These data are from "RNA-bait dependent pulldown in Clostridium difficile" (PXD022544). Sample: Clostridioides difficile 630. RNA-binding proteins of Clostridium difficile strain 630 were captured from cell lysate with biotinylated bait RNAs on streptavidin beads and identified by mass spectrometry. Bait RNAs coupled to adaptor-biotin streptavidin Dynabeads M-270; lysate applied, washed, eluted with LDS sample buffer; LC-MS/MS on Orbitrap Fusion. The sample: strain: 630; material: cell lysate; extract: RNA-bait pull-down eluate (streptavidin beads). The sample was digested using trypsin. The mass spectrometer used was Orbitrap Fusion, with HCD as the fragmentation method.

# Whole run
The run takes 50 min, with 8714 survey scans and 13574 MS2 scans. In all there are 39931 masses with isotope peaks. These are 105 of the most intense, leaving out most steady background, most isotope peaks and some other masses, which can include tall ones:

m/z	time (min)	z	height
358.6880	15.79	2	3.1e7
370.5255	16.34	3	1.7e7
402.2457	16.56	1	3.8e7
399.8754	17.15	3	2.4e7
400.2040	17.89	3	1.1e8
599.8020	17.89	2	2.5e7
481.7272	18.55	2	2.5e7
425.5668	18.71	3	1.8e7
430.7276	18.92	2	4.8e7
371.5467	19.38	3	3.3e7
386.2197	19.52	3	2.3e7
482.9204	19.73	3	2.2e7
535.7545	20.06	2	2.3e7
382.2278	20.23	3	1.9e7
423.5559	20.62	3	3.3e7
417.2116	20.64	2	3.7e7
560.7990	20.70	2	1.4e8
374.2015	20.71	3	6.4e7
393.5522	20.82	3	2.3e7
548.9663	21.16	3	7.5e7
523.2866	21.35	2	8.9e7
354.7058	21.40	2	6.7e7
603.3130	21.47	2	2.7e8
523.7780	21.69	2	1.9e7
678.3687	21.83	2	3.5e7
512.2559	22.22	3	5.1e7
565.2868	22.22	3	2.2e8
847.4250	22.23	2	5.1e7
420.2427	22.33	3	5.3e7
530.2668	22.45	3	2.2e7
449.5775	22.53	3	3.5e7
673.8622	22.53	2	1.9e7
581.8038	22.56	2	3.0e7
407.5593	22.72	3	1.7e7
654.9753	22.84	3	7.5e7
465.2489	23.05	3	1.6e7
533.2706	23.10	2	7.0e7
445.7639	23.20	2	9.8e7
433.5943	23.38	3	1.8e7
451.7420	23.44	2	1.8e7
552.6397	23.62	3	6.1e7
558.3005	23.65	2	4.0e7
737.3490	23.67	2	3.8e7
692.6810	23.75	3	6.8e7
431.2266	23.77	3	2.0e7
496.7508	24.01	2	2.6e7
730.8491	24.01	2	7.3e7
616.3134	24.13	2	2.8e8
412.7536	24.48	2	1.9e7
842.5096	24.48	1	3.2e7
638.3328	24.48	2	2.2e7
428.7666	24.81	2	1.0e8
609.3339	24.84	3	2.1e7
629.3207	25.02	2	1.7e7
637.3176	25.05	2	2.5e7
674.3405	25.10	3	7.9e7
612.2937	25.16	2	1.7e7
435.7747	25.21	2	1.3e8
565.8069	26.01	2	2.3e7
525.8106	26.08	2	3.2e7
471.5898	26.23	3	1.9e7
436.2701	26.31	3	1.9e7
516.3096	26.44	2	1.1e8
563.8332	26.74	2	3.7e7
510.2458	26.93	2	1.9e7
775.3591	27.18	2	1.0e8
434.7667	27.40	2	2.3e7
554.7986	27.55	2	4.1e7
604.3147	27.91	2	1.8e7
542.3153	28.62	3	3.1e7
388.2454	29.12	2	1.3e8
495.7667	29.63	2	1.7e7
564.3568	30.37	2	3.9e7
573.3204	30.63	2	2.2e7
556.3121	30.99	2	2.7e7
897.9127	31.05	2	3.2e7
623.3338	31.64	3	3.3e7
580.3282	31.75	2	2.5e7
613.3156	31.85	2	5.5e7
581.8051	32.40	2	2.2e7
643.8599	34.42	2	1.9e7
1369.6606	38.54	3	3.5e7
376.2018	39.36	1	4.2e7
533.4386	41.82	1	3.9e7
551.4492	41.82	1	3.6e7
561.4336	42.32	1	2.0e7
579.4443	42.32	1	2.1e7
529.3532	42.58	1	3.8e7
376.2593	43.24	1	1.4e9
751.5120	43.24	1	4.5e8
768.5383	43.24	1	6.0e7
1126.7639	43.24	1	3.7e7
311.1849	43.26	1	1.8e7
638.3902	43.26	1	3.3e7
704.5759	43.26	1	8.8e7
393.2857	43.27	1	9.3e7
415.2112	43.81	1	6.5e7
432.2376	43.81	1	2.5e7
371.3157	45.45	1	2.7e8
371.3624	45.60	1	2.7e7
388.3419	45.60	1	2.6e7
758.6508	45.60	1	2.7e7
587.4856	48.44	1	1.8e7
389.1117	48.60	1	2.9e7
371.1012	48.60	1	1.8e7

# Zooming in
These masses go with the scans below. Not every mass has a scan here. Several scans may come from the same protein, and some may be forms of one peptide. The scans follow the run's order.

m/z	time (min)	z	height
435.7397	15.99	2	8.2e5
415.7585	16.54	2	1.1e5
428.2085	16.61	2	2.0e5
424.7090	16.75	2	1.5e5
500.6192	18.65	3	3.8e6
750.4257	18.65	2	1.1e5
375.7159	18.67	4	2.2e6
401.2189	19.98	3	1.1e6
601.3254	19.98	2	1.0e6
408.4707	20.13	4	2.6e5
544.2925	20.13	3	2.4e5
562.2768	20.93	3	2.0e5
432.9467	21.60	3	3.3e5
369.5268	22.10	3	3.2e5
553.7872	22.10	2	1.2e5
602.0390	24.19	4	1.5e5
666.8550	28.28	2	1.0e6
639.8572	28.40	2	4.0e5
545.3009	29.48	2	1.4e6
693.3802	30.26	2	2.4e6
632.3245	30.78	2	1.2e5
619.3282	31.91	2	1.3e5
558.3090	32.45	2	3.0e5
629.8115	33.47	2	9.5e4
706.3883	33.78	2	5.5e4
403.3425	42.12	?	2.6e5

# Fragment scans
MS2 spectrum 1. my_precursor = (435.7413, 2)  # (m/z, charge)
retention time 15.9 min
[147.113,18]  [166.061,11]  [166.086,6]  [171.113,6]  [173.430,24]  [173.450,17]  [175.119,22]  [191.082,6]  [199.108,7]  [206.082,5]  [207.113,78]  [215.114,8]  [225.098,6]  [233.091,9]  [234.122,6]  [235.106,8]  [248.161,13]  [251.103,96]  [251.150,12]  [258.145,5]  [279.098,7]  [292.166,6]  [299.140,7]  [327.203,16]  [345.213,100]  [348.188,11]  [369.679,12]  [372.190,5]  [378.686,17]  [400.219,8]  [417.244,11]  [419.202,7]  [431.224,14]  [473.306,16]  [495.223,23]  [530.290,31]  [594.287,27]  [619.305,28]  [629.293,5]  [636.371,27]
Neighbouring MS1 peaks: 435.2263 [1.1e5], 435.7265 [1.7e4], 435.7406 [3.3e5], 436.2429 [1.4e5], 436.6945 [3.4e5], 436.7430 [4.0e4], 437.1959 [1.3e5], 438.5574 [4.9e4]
Labelled peaks: 147.113 (y1) | 248.161 (y2) | 345.213 (y3) | 473.306 (y4) | 636.371 (y5) | 400.219 (y6++) | 235.106 (b2) | 327.203 (y3-H2O) | 207.113 (a2)
Putative peptide: AYYKPTK
Match confidence: 99%

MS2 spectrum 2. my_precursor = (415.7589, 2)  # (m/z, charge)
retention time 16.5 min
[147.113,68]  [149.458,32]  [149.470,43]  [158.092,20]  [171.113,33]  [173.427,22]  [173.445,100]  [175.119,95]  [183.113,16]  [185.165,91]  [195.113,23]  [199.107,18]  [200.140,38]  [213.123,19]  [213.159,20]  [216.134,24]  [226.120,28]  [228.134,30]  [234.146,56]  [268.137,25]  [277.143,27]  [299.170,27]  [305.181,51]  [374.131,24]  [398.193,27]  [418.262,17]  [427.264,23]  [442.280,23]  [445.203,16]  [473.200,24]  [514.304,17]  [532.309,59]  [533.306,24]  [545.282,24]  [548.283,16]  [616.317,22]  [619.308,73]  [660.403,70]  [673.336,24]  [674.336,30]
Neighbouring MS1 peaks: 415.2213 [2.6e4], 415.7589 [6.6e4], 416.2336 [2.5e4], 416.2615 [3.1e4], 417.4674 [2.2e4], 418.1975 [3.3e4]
Labelled peaks: 147.113 (y1) | 234.146 (y2) | 305.181 (y3) | 418.262 (y4) | 532.309 (y5) | 660.403 (y6) | 171.113 (b2) | 216.134 (y2-H2O) | 514.304 (y5-H2O) | 299.170 (internal NIA) | 427.264 (internal KNIA)
Putative peptide: GIKNIASK
Match confidence: 99%

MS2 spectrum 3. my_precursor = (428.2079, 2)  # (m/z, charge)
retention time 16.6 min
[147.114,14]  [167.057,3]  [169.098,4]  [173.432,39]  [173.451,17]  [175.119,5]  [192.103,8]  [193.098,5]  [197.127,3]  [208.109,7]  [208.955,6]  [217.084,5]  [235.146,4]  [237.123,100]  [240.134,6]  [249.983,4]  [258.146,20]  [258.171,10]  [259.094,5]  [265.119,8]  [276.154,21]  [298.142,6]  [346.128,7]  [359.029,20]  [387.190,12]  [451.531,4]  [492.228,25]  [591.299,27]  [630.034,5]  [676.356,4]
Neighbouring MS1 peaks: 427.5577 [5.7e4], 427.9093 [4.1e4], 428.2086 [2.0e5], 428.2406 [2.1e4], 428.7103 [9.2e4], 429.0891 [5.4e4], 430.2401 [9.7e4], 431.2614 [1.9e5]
Labelled peaks: 147.114 (y1) | 276.154 (y2) | 492.228 (y4) | 591.299 (y5) | 265.119 (b2) | 258.146 (y2-H2O) | 387.190 (y3-H2O) | 237.123 (a2) | 217.084 (internal SE) | 259.094 (internal EE) | 346.128 (internal SEE)
Putative peptide: TYVSEEK
Match confidence: 95%

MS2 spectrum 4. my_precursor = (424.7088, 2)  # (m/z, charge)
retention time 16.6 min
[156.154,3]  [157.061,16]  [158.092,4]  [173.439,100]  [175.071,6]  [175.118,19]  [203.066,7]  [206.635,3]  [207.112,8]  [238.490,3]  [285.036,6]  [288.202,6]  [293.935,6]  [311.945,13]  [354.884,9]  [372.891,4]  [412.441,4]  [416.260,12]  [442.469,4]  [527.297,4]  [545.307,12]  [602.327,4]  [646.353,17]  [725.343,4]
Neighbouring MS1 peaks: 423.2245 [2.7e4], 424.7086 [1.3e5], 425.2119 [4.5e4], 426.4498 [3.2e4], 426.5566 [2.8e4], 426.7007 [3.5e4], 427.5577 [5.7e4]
Labelled peaks: 175.118 (y1) | 288.202 (y2) | 416.260 (y3) | 545.307 (y4) | 646.353 (y5) | 203.066 (b2) | 158.092 (y1-NH3) | 527.297 (y4-H2O) | 175.071 (a2)
Putative peptide: SDTEQLR
Match confidence: 99%

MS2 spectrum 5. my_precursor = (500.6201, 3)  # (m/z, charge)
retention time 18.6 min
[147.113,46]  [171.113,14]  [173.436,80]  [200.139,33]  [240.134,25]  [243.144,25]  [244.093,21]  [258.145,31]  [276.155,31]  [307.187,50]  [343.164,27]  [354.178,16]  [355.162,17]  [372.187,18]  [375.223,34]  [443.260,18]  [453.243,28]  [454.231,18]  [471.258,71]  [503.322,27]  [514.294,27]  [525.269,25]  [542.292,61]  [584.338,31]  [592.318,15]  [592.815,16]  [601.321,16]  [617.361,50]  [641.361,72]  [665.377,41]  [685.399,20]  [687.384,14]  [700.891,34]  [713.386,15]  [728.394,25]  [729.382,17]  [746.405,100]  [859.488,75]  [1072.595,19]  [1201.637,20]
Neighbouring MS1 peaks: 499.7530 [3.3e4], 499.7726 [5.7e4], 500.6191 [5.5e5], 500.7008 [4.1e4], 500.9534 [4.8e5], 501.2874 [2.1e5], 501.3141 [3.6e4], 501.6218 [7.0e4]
Labelled peaks: 147.113 (y1) | 276.155 (y2) | 375.223 (y3) | 503.322 (y4) | 617.361 (y5) | 746.405 (y6) | 859.488 (y7) | 1072.595 (y9) | 1201.637 (y10) | 601.321 (y10++) | 665.377 (y11++) | 700.891 (y12++) | 171.113 (b2) | 542.292 (b5) | 641.361 (b6) | 258.145 (y2-H2O) | 728.394 (y6-H2O) | 729.382 (y6-NH3) | 592.318 (y10-H2O++) | 592.815 (y10-NH3++) | 525.269 (b5-NH3) | 514.294 (a5) | 200.139 (internal AK) | 243.144 (internal NK) | 244.093 (internal EN) | 354.178 (internal KEN-H2O) | 372.187 (internal KEN) | 471.258 (internal KENV)
Putative peptide: VAKENVLENKVEK
Match confidence: 99%

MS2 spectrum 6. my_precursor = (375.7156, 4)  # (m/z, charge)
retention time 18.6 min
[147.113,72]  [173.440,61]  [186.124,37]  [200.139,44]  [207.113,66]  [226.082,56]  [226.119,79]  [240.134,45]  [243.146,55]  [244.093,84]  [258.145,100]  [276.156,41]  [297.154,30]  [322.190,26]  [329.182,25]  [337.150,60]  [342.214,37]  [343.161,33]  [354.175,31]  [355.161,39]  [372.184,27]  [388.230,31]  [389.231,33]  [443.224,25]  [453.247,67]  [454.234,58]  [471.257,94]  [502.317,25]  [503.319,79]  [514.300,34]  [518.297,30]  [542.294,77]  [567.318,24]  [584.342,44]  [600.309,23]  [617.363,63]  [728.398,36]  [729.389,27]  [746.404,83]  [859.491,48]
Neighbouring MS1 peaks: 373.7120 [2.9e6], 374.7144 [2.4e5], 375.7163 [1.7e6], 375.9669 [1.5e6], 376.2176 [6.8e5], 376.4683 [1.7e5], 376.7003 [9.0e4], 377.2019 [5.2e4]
The same neutral mass as scan 5, in a different charge state and at about the same time. Shared peaks include scan 5's b5, y1, y2, y4, y5, y6 and y7.
Labelled peaks: 147.113 (y1) | 276.156 (y2) | 503.319 (y4) | 617.363 (y5) | 746.404 (y6) | 859.491 (y7) | 542.294 (b5) | 258.145 (y2-H2O) | 728.398 (y6-H2O) | 514.300 (a5) | 329.182 (internal AKE) | 342.214 (internal NKV) | 343.161 (internal ENV) | 443.224 (internal AKEN) | 471.257 (internal KENV)
Putative peptide: VAKENVLENKVEK
Match confidence: 99%

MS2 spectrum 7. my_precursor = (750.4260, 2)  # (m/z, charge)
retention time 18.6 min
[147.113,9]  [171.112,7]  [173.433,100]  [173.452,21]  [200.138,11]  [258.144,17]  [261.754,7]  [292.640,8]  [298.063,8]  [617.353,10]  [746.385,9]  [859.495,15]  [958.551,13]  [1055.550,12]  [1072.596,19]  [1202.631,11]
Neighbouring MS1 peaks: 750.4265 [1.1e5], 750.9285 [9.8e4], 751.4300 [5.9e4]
Same neutral mass as scan 5, at another charge and at about the same time. Recurring here: that scan's b2, y1, y5, y7 and y9.
Labelled peaks: 147.113 (y1) | 617.353 (y5) | 859.495 (y7) | 958.551 (y8) | 1072.596 (y9) | 171.112 (b2) | 258.144 (y2-H2O)
Putative peptide: VAKENVLENKVEK
Match confidence: 99%

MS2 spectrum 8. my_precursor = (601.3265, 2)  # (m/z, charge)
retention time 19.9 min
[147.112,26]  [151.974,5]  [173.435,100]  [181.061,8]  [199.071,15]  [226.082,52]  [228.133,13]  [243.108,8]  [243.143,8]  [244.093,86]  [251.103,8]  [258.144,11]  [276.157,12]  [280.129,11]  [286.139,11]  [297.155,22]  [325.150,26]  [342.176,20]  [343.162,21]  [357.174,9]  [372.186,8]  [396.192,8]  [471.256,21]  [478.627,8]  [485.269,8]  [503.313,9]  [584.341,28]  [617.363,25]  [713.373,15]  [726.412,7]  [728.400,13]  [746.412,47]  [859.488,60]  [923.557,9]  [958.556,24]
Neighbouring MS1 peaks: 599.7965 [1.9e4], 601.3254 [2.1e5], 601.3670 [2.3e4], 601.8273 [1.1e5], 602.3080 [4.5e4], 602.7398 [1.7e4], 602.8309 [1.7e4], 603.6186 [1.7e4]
Relative to scan 6, the neutral mass is about 298.19 Da lighter. Recurring here: that scan's y1, y2, y4, y5, y6 and y7. Moved by the same mass: scan 6's b5 to 244.093 (b2 here).
Labelled peaks: 147.112 (y1) | 276.157 (y2) | 503.313 (y4) | 617.363 (y5) | 746.412 (y6) | 859.488 (y7) | 958.556 (y8) | 244.093 (b2) | 343.162 (b3) | 258.144 (y2-H2O) | 728.400 (y6-H2O) | 226.082 (b2-H2O) | 325.150 (b3-H2O) | 357.174 (internal LEN) | 372.186 (internal ENK) | 471.256 (internal ENKV) | 485.269 (internal LENK)
Putative peptide: ENVLENKVEK
Match confidence: 99%

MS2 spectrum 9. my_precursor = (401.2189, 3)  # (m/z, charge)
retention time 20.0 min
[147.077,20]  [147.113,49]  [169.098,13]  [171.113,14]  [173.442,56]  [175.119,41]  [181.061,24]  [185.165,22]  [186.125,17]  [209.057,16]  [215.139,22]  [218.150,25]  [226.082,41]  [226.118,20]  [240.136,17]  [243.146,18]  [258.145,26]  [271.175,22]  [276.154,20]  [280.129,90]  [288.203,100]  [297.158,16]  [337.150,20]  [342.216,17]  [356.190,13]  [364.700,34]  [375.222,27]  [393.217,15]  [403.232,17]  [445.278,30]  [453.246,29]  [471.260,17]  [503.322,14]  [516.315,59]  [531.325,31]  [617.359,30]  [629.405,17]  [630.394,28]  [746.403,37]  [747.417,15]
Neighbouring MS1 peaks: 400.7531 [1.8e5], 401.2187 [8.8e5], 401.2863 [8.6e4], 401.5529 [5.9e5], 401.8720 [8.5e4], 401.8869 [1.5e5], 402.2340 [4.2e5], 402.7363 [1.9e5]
Same neutral mass as scan 8, at another charge and at about the same time. The peaks in common include that scan's y1, y2, y4, y5 and y6.
Labelled peaks: 147.113 (y1) | 276.154 (y2) | 375.222 (y3) | 503.322 (y4) | 617.359 (y5) | 746.403 (y6) | 258.145 (y2-H2O) | 364.700 (y6-H2O++) | 226.082 (b2-H2O)
Putative peptide: ENVLENKVEK
Match confidence: 99%

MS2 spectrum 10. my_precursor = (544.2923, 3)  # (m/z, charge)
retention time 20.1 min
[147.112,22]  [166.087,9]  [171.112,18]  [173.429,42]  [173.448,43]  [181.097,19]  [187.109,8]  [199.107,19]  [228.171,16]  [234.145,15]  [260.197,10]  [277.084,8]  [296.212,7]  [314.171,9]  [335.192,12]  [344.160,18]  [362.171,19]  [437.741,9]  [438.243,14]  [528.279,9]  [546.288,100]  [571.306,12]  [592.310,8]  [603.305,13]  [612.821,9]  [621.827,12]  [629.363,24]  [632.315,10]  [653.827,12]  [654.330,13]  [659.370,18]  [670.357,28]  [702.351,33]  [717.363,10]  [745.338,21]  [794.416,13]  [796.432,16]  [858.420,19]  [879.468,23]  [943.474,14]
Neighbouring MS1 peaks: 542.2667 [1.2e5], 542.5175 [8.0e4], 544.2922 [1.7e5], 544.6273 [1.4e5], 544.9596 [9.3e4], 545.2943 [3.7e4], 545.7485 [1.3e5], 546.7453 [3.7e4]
Labelled peaks: 147.112 (y1) | 234.145 (y2) | 335.192 (y3) | 546.288 (y5) | 659.370 (y6) | 796.432 (y7) | 943.474 (y8) | 603.305 (y10++) | 653.827 (y11++) | 702.351 (y12++) | 228.171 (b2) | 528.279 (y5-H2O) | 879.468 (y8-CH4SO) | 571.306 (y10-CH4SO++) | 621.827 (y11-CH4SO++) | 670.357 (y12-CH4SO++) | 344.160 (internal PTY-H2O) | 362.171 (internal PTY) | 745.338 (internal PTYVM(ox)H) | 654.330 (y11++ 13C)
Putative peptide: VKPTYVM(ox)HLPNTSK
Match confidence: 99%

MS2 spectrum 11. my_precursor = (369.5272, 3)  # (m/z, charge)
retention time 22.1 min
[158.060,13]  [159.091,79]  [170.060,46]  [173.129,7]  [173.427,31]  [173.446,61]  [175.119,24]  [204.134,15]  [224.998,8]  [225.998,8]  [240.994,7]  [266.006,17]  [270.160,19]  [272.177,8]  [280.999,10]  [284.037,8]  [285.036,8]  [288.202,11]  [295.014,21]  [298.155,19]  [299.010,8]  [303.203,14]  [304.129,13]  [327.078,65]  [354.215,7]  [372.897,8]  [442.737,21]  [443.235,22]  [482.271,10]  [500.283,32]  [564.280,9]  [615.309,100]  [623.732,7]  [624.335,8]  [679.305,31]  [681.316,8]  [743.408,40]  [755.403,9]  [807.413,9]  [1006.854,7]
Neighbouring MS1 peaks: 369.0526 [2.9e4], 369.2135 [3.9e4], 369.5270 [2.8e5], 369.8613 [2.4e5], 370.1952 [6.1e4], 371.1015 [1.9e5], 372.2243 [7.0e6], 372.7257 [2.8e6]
Labelled peaks: 175.119 (y1) | 288.202 (y2) | 564.280 (y4) | 679.305 (y5) | 500.283 (y4-CH4SO) | 615.309 (y5-CH4SO) | 743.408 (y6-CH4SO) | 272.177 (a2) | 159.091 (W immonium)
Putative peptide: LWKDEM(ox)IR
Match confidence: 99%

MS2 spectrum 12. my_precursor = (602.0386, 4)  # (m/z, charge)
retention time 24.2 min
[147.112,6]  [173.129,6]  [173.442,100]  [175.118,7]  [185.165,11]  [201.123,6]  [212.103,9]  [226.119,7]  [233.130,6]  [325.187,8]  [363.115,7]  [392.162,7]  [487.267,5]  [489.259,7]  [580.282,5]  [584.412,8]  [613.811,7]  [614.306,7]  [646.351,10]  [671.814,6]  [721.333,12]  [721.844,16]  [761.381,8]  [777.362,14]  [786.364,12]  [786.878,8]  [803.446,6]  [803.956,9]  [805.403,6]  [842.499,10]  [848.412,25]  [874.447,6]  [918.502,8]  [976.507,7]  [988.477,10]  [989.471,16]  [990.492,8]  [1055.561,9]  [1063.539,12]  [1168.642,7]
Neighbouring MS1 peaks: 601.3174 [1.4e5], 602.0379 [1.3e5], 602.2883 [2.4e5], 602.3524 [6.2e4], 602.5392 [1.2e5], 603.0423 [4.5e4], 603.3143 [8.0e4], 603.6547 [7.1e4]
Labelled peaks: 175.118 (y1) | 646.351 (y5) | 761.381 (y6) | 848.412 (y7) | 976.507 (y8) | 1063.539 (y9) | 613.811 (y10++) | 721.844 (y12++) | 786.364 (y13++) | 487.267 (b4) | 721.333 (b6) | 777.362 (y13-H2O++) | 226.119 (b2-NH3) | 392.162 (internal PFM(ox))
Putative peptide: NKPFM(ox)SLETDYSKSDTEQLR
Match confidence: 99%

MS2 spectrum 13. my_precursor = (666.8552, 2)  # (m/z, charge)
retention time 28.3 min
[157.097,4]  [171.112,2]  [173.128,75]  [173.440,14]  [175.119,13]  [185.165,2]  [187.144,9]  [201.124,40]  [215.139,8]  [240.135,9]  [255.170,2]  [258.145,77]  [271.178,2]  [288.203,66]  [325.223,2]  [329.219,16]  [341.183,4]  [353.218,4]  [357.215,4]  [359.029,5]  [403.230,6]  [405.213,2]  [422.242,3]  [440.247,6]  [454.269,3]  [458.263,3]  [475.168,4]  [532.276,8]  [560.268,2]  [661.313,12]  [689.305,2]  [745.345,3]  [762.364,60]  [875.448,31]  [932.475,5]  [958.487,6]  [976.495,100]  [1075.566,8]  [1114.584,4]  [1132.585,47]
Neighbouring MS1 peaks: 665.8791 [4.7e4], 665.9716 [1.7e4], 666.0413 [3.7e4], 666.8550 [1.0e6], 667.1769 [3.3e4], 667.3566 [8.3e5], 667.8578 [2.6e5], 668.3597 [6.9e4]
Labelled peaks: 175.119 (y1) | 288.203 (y2) | 403.230 (y3) | 532.276 (y4) | 661.313 (y5) | 762.364 (y6) | 875.448 (y7) | 976.495 (y8) | 1075.566 (y9) | 1132.585 (y10) | 201.124 (b2) | 258.145 (b3) | 357.215 (b4) | 458.263 (b5) | 271.178 (y2-NH3) | 958.487 (y8-H2O) | 1114.584 (y10-H2O) | 240.135 (b3-H2O) | 440.247 (b5-H2O) | 173.128 (a2) | 329.219 (a4) | 157.097 (internal GV) | 171.112 (internal LG) | 187.144 (internal TI-CO) | 215.139 (internal TI) | 475.168 (internal TEED)
Putative peptide: SLGVTITEEDIR
Match confidence: 99%

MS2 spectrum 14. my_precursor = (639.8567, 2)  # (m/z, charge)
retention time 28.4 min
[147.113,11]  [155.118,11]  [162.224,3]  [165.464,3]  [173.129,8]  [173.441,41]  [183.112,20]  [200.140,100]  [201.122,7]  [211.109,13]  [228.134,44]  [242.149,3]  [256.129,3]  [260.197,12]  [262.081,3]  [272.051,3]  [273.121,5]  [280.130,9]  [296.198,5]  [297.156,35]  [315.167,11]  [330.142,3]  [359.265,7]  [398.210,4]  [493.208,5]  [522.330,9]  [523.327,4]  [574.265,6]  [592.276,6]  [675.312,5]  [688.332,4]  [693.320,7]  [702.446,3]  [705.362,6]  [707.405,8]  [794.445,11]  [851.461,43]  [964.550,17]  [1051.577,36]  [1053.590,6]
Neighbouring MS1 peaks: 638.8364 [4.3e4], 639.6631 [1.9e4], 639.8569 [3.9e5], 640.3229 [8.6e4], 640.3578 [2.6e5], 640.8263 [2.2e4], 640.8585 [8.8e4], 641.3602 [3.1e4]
Labelled peaks: 147.113 (y1) | 260.197 (y2) | 359.265 (y3) | 522.330 (y4) | 707.405 (y6) | 794.445 (y7) | 851.461 (y8) | 964.550 (y9) | 1051.577 (y10) | 228.134 (b2) | 315.167 (b3) | 211.109 (b2-NH3) | 297.156 (b3-H2O) | 200.140 (a2) | 173.129 (internal LS-CO) | 183.112 (internal LS-H2O) | 201.122 (internal LS) | 273.121 (internal SGQ) | 330.142 (internal GSGQ)
Putative peptide: NLSLGSGQYVIK
Match confidence: 99%

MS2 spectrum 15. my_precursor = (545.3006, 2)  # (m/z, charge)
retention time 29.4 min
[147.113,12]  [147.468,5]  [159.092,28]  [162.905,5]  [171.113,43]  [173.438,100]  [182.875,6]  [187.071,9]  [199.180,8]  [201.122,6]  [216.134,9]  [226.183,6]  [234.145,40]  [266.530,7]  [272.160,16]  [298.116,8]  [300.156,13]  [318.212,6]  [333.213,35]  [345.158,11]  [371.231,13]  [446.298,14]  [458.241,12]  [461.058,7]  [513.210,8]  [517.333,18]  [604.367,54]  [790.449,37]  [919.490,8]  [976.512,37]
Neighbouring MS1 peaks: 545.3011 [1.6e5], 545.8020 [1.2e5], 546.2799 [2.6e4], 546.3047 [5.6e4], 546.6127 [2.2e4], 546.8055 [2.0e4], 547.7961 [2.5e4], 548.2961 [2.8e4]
Labelled peaks: 147.113 (y1) | 234.145 (y2) | 333.213 (y3) | 446.298 (y4) | 517.333 (y5) | 604.367 (y6) | 790.449 (y7) | 919.490 (y8) | 976.512 (y9) | 171.113 (b2) | 300.156 (b3) | 216.134 (y2-H2O) | 272.160 (a3) | 187.071 (internal GE) | 345.158 (internal WSA) | 371.231 (internal SAIV) | 458.241 (internal WSAI) | 159.092 (W immonium)
Putative peptide: LGEWSAIVSK
Match confidence: 99%

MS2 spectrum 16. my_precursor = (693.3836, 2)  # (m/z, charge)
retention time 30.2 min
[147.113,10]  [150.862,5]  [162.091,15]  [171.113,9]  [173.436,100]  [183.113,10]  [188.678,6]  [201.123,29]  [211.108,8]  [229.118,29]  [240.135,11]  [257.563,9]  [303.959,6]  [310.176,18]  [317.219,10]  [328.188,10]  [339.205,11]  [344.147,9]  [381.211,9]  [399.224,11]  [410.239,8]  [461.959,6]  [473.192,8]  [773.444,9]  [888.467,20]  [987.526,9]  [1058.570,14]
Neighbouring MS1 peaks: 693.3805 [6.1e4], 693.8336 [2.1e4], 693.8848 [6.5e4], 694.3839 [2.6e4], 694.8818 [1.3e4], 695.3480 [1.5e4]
Labelled peaks: 147.113 (y1) | 317.219 (y3) | 773.444 (y7) | 888.467 (y8) | 987.526 (y9) | 1058.570 (y10) | 229.118 (b2) | 328.188 (b3) | 399.224 (b4) | 211.108 (b2-H2O) | 310.176 (b3-H2O) | 381.211 (b4-H2O) | 201.123 (a2) | 171.113 (internal VA) | 344.147 (internal DLD) | 473.192 (internal DLDE)
Putative peptide: EVVAVDLDEVAVK
Match confidence: 99%

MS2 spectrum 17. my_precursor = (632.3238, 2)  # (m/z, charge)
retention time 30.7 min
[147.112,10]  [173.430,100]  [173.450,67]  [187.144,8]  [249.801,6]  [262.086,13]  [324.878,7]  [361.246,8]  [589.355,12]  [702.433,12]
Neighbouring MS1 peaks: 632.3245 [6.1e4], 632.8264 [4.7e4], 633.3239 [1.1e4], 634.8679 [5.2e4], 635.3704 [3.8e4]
Labelled peaks: 147.112 (y1) | 361.246 (y3) | 589.355 (y5) | 702.433 (y6) | 262.086 (b2)
Putative peptide: M(ox)NNWIEVTIK
Match confidence: 99%

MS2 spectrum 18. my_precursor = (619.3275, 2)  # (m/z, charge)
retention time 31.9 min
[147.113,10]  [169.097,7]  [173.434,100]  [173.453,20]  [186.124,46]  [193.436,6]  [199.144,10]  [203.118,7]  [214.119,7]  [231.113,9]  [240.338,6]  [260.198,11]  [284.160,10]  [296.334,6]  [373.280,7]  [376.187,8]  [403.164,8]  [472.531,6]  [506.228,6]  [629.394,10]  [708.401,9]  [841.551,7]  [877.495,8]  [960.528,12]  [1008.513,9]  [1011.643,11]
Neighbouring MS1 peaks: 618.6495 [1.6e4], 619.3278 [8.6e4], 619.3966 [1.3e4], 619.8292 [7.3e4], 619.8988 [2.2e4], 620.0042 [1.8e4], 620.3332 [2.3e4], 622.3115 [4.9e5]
Labelled peaks: 147.113 (y1) | 260.198 (y2) | 373.280 (y3) | 877.495 (y7) | 214.119 (b2) | 186.124 (a2) | 376.187 (internal EFV)
Putative peptide: NVM(ox)EFVEIIK
Match confidence: 99%

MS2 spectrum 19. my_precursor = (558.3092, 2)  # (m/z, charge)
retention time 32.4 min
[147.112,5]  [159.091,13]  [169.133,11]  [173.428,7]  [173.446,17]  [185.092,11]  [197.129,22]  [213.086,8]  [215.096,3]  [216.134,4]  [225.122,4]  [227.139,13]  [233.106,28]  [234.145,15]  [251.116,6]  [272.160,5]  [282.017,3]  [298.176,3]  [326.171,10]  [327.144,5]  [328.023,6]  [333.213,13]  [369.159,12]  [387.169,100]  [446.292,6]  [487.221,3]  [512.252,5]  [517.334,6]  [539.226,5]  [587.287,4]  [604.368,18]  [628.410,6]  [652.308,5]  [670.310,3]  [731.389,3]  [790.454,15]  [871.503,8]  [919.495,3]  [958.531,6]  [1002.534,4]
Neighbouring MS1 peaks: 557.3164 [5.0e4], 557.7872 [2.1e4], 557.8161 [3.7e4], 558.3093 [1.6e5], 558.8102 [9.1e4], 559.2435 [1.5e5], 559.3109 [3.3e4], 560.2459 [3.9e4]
Compared with scan 15, the neutral mass is about 26.02 Da heavier. Shared peaks include scan 15's y1, y2, y3, y4, y5, y6, y7 and y8. Moved by the same mass: that scan's b2 to 197.129, b3 to 326.171.
Labelled peaks: 147.112 (y1) | 234.145 (y2) | 333.213 (y3) | 446.292 (y4) | 517.334 (y5) | 604.368 (y6) | 790.454 (y7) | 919.495 (y8) | 197.129 (b2) | 326.171 (b3) | 512.252 (b4) | 670.310 (b6) | 216.134 (y2-H2O) | 652.308 (b6-H2O) | 169.133 (a2) | 298.176 (a3) | 272.160 (internal SAI) | 159.091 (W immonium)
Putative peptide: (+26)-LGEWSAIVSK
Match confidence: 85%

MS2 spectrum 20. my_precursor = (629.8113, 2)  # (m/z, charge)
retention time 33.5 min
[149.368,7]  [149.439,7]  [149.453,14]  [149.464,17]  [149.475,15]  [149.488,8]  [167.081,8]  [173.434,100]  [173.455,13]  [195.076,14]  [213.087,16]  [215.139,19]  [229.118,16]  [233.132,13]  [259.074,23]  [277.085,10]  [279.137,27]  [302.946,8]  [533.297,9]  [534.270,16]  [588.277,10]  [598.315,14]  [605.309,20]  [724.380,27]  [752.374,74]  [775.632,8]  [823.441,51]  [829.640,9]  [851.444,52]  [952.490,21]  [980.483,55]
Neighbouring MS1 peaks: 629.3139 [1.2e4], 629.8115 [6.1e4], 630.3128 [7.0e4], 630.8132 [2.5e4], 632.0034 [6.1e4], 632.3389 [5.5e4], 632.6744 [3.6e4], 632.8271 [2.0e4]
Labelled peaks: 279.137 (y2) | 534.270 (b4) | 605.309 (b5) | 752.374 (b6) | 851.444 (b7) | 980.483 (b8) | 215.139 (y2-CH4SO) | 588.277 (b5-NH3) | 724.380 (a6) | 952.490 (a8)
Putative peptide: TRFEAFVEM(ox)L
Match confidence: 99%

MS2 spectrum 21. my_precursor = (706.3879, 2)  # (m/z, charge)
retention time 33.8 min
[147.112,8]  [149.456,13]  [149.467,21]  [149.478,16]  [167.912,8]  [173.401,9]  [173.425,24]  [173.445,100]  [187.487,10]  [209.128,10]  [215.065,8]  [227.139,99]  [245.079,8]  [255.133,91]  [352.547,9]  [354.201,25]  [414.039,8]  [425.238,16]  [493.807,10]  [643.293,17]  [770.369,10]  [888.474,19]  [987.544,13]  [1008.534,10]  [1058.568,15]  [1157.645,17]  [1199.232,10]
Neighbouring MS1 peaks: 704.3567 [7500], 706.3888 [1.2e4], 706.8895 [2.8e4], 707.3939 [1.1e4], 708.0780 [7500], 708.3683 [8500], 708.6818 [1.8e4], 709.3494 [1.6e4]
Labelled peaks: 147.112 (y1) | 888.474 (y8) | 987.544 (y9) | 1058.568 (y10) | 1157.645 (y11) | 255.133 (b2) | 354.201 (b3) | 425.238 (b4) | 227.139 (a2) | 245.079 (internal DE)
Putative peptide: (+26)-EVVAVDLDEVAVK
Match confidence: 40%

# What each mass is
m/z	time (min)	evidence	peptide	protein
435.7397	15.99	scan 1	AYYKPTK	prmA
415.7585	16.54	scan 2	GIKNIASK	DegV family protein (Q18BH9)
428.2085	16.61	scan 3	TYVSEEK	prmA
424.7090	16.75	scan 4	SDTEQLR	2-hydroxyacyl-CoA dehydratase (Q186V7)
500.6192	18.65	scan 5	VAKENVLENKVEK	prmA
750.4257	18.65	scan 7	VAKENVLENKVEK	prmA
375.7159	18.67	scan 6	VAKENVLENKVEK	prmA
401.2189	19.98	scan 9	ENVLENKVEK	prmA
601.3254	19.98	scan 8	ENVLENKVEK	prmA
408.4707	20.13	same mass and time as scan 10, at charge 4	VKPTYVM(ox)HLPNTSK	2-hydroxyacyl-CoA dehydratase (Q186V7)
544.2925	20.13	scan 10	VKPTYVM(ox)HLPNTSK	2-hydroxyacyl-CoA dehydratase (Q186V7)
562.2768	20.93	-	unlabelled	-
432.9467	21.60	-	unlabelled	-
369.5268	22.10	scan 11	LWKDEM(ox)IR	2-hydroxyacyl-CoA dehydratase (Q186V7)
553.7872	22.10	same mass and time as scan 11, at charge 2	LWKDEM(ox)IR	2-hydroxyacyl-CoA dehydratase (Q186V7)
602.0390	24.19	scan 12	NKPFM(ox)SLETDYSKSDTEQLR	2-hydroxyacyl-CoA dehydratase (Q186V7)
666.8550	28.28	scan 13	SLGVTITEEDIR	2-hydroxyacyl-CoA dehydratase (Q186V7)
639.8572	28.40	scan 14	NLSLGSGQYVIK	DegV family protein (Q18BH9)
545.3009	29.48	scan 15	LGEWSAIVSK	prmA
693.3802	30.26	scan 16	EVVAVDLDEVAVK	prmA
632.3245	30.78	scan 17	M(ox)NNWIEVTIK	prmA
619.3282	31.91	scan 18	NVM(ox)EFVEIIK	prmA
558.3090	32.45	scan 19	(+26)-LGEWSAIVSK	prmA
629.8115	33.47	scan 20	TRFEAFVEM(ox)L	2-hydroxyacyl-CoA dehydratase (Q186V7)
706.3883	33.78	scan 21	(+26)-EVVAVDLDEVAVK (only a guess)	prmA, if the peptide is right
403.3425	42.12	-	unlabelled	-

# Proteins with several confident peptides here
- Scans 1, 3, 5, 6, 7, 8, 9, 15, 16, 17, 18 and 19: 8 peptides of Ribosomal protein L11 methyltransferase (prmA, Q182D8). These scans cover residues 1-10, 69-85, 119-125, 202-227 and 303-312 of its 315 residues. Scan 21 may belong here too.
- Scans 2 and 14: 2 peptides of DegV family protein (CD630_13170, Q18BH9). These scans cover residues 119-130 and 205-212 of its 281 residues.
- Scans 4, 10, 11, 12, 13 and 20: 6 peptides of 2-hydroxyacyl-CoA dehydratase (CD630_17490, Q186V7). These scans cover residues 118-131, 138-145, 153-164 and 354-383 of its 383 residues.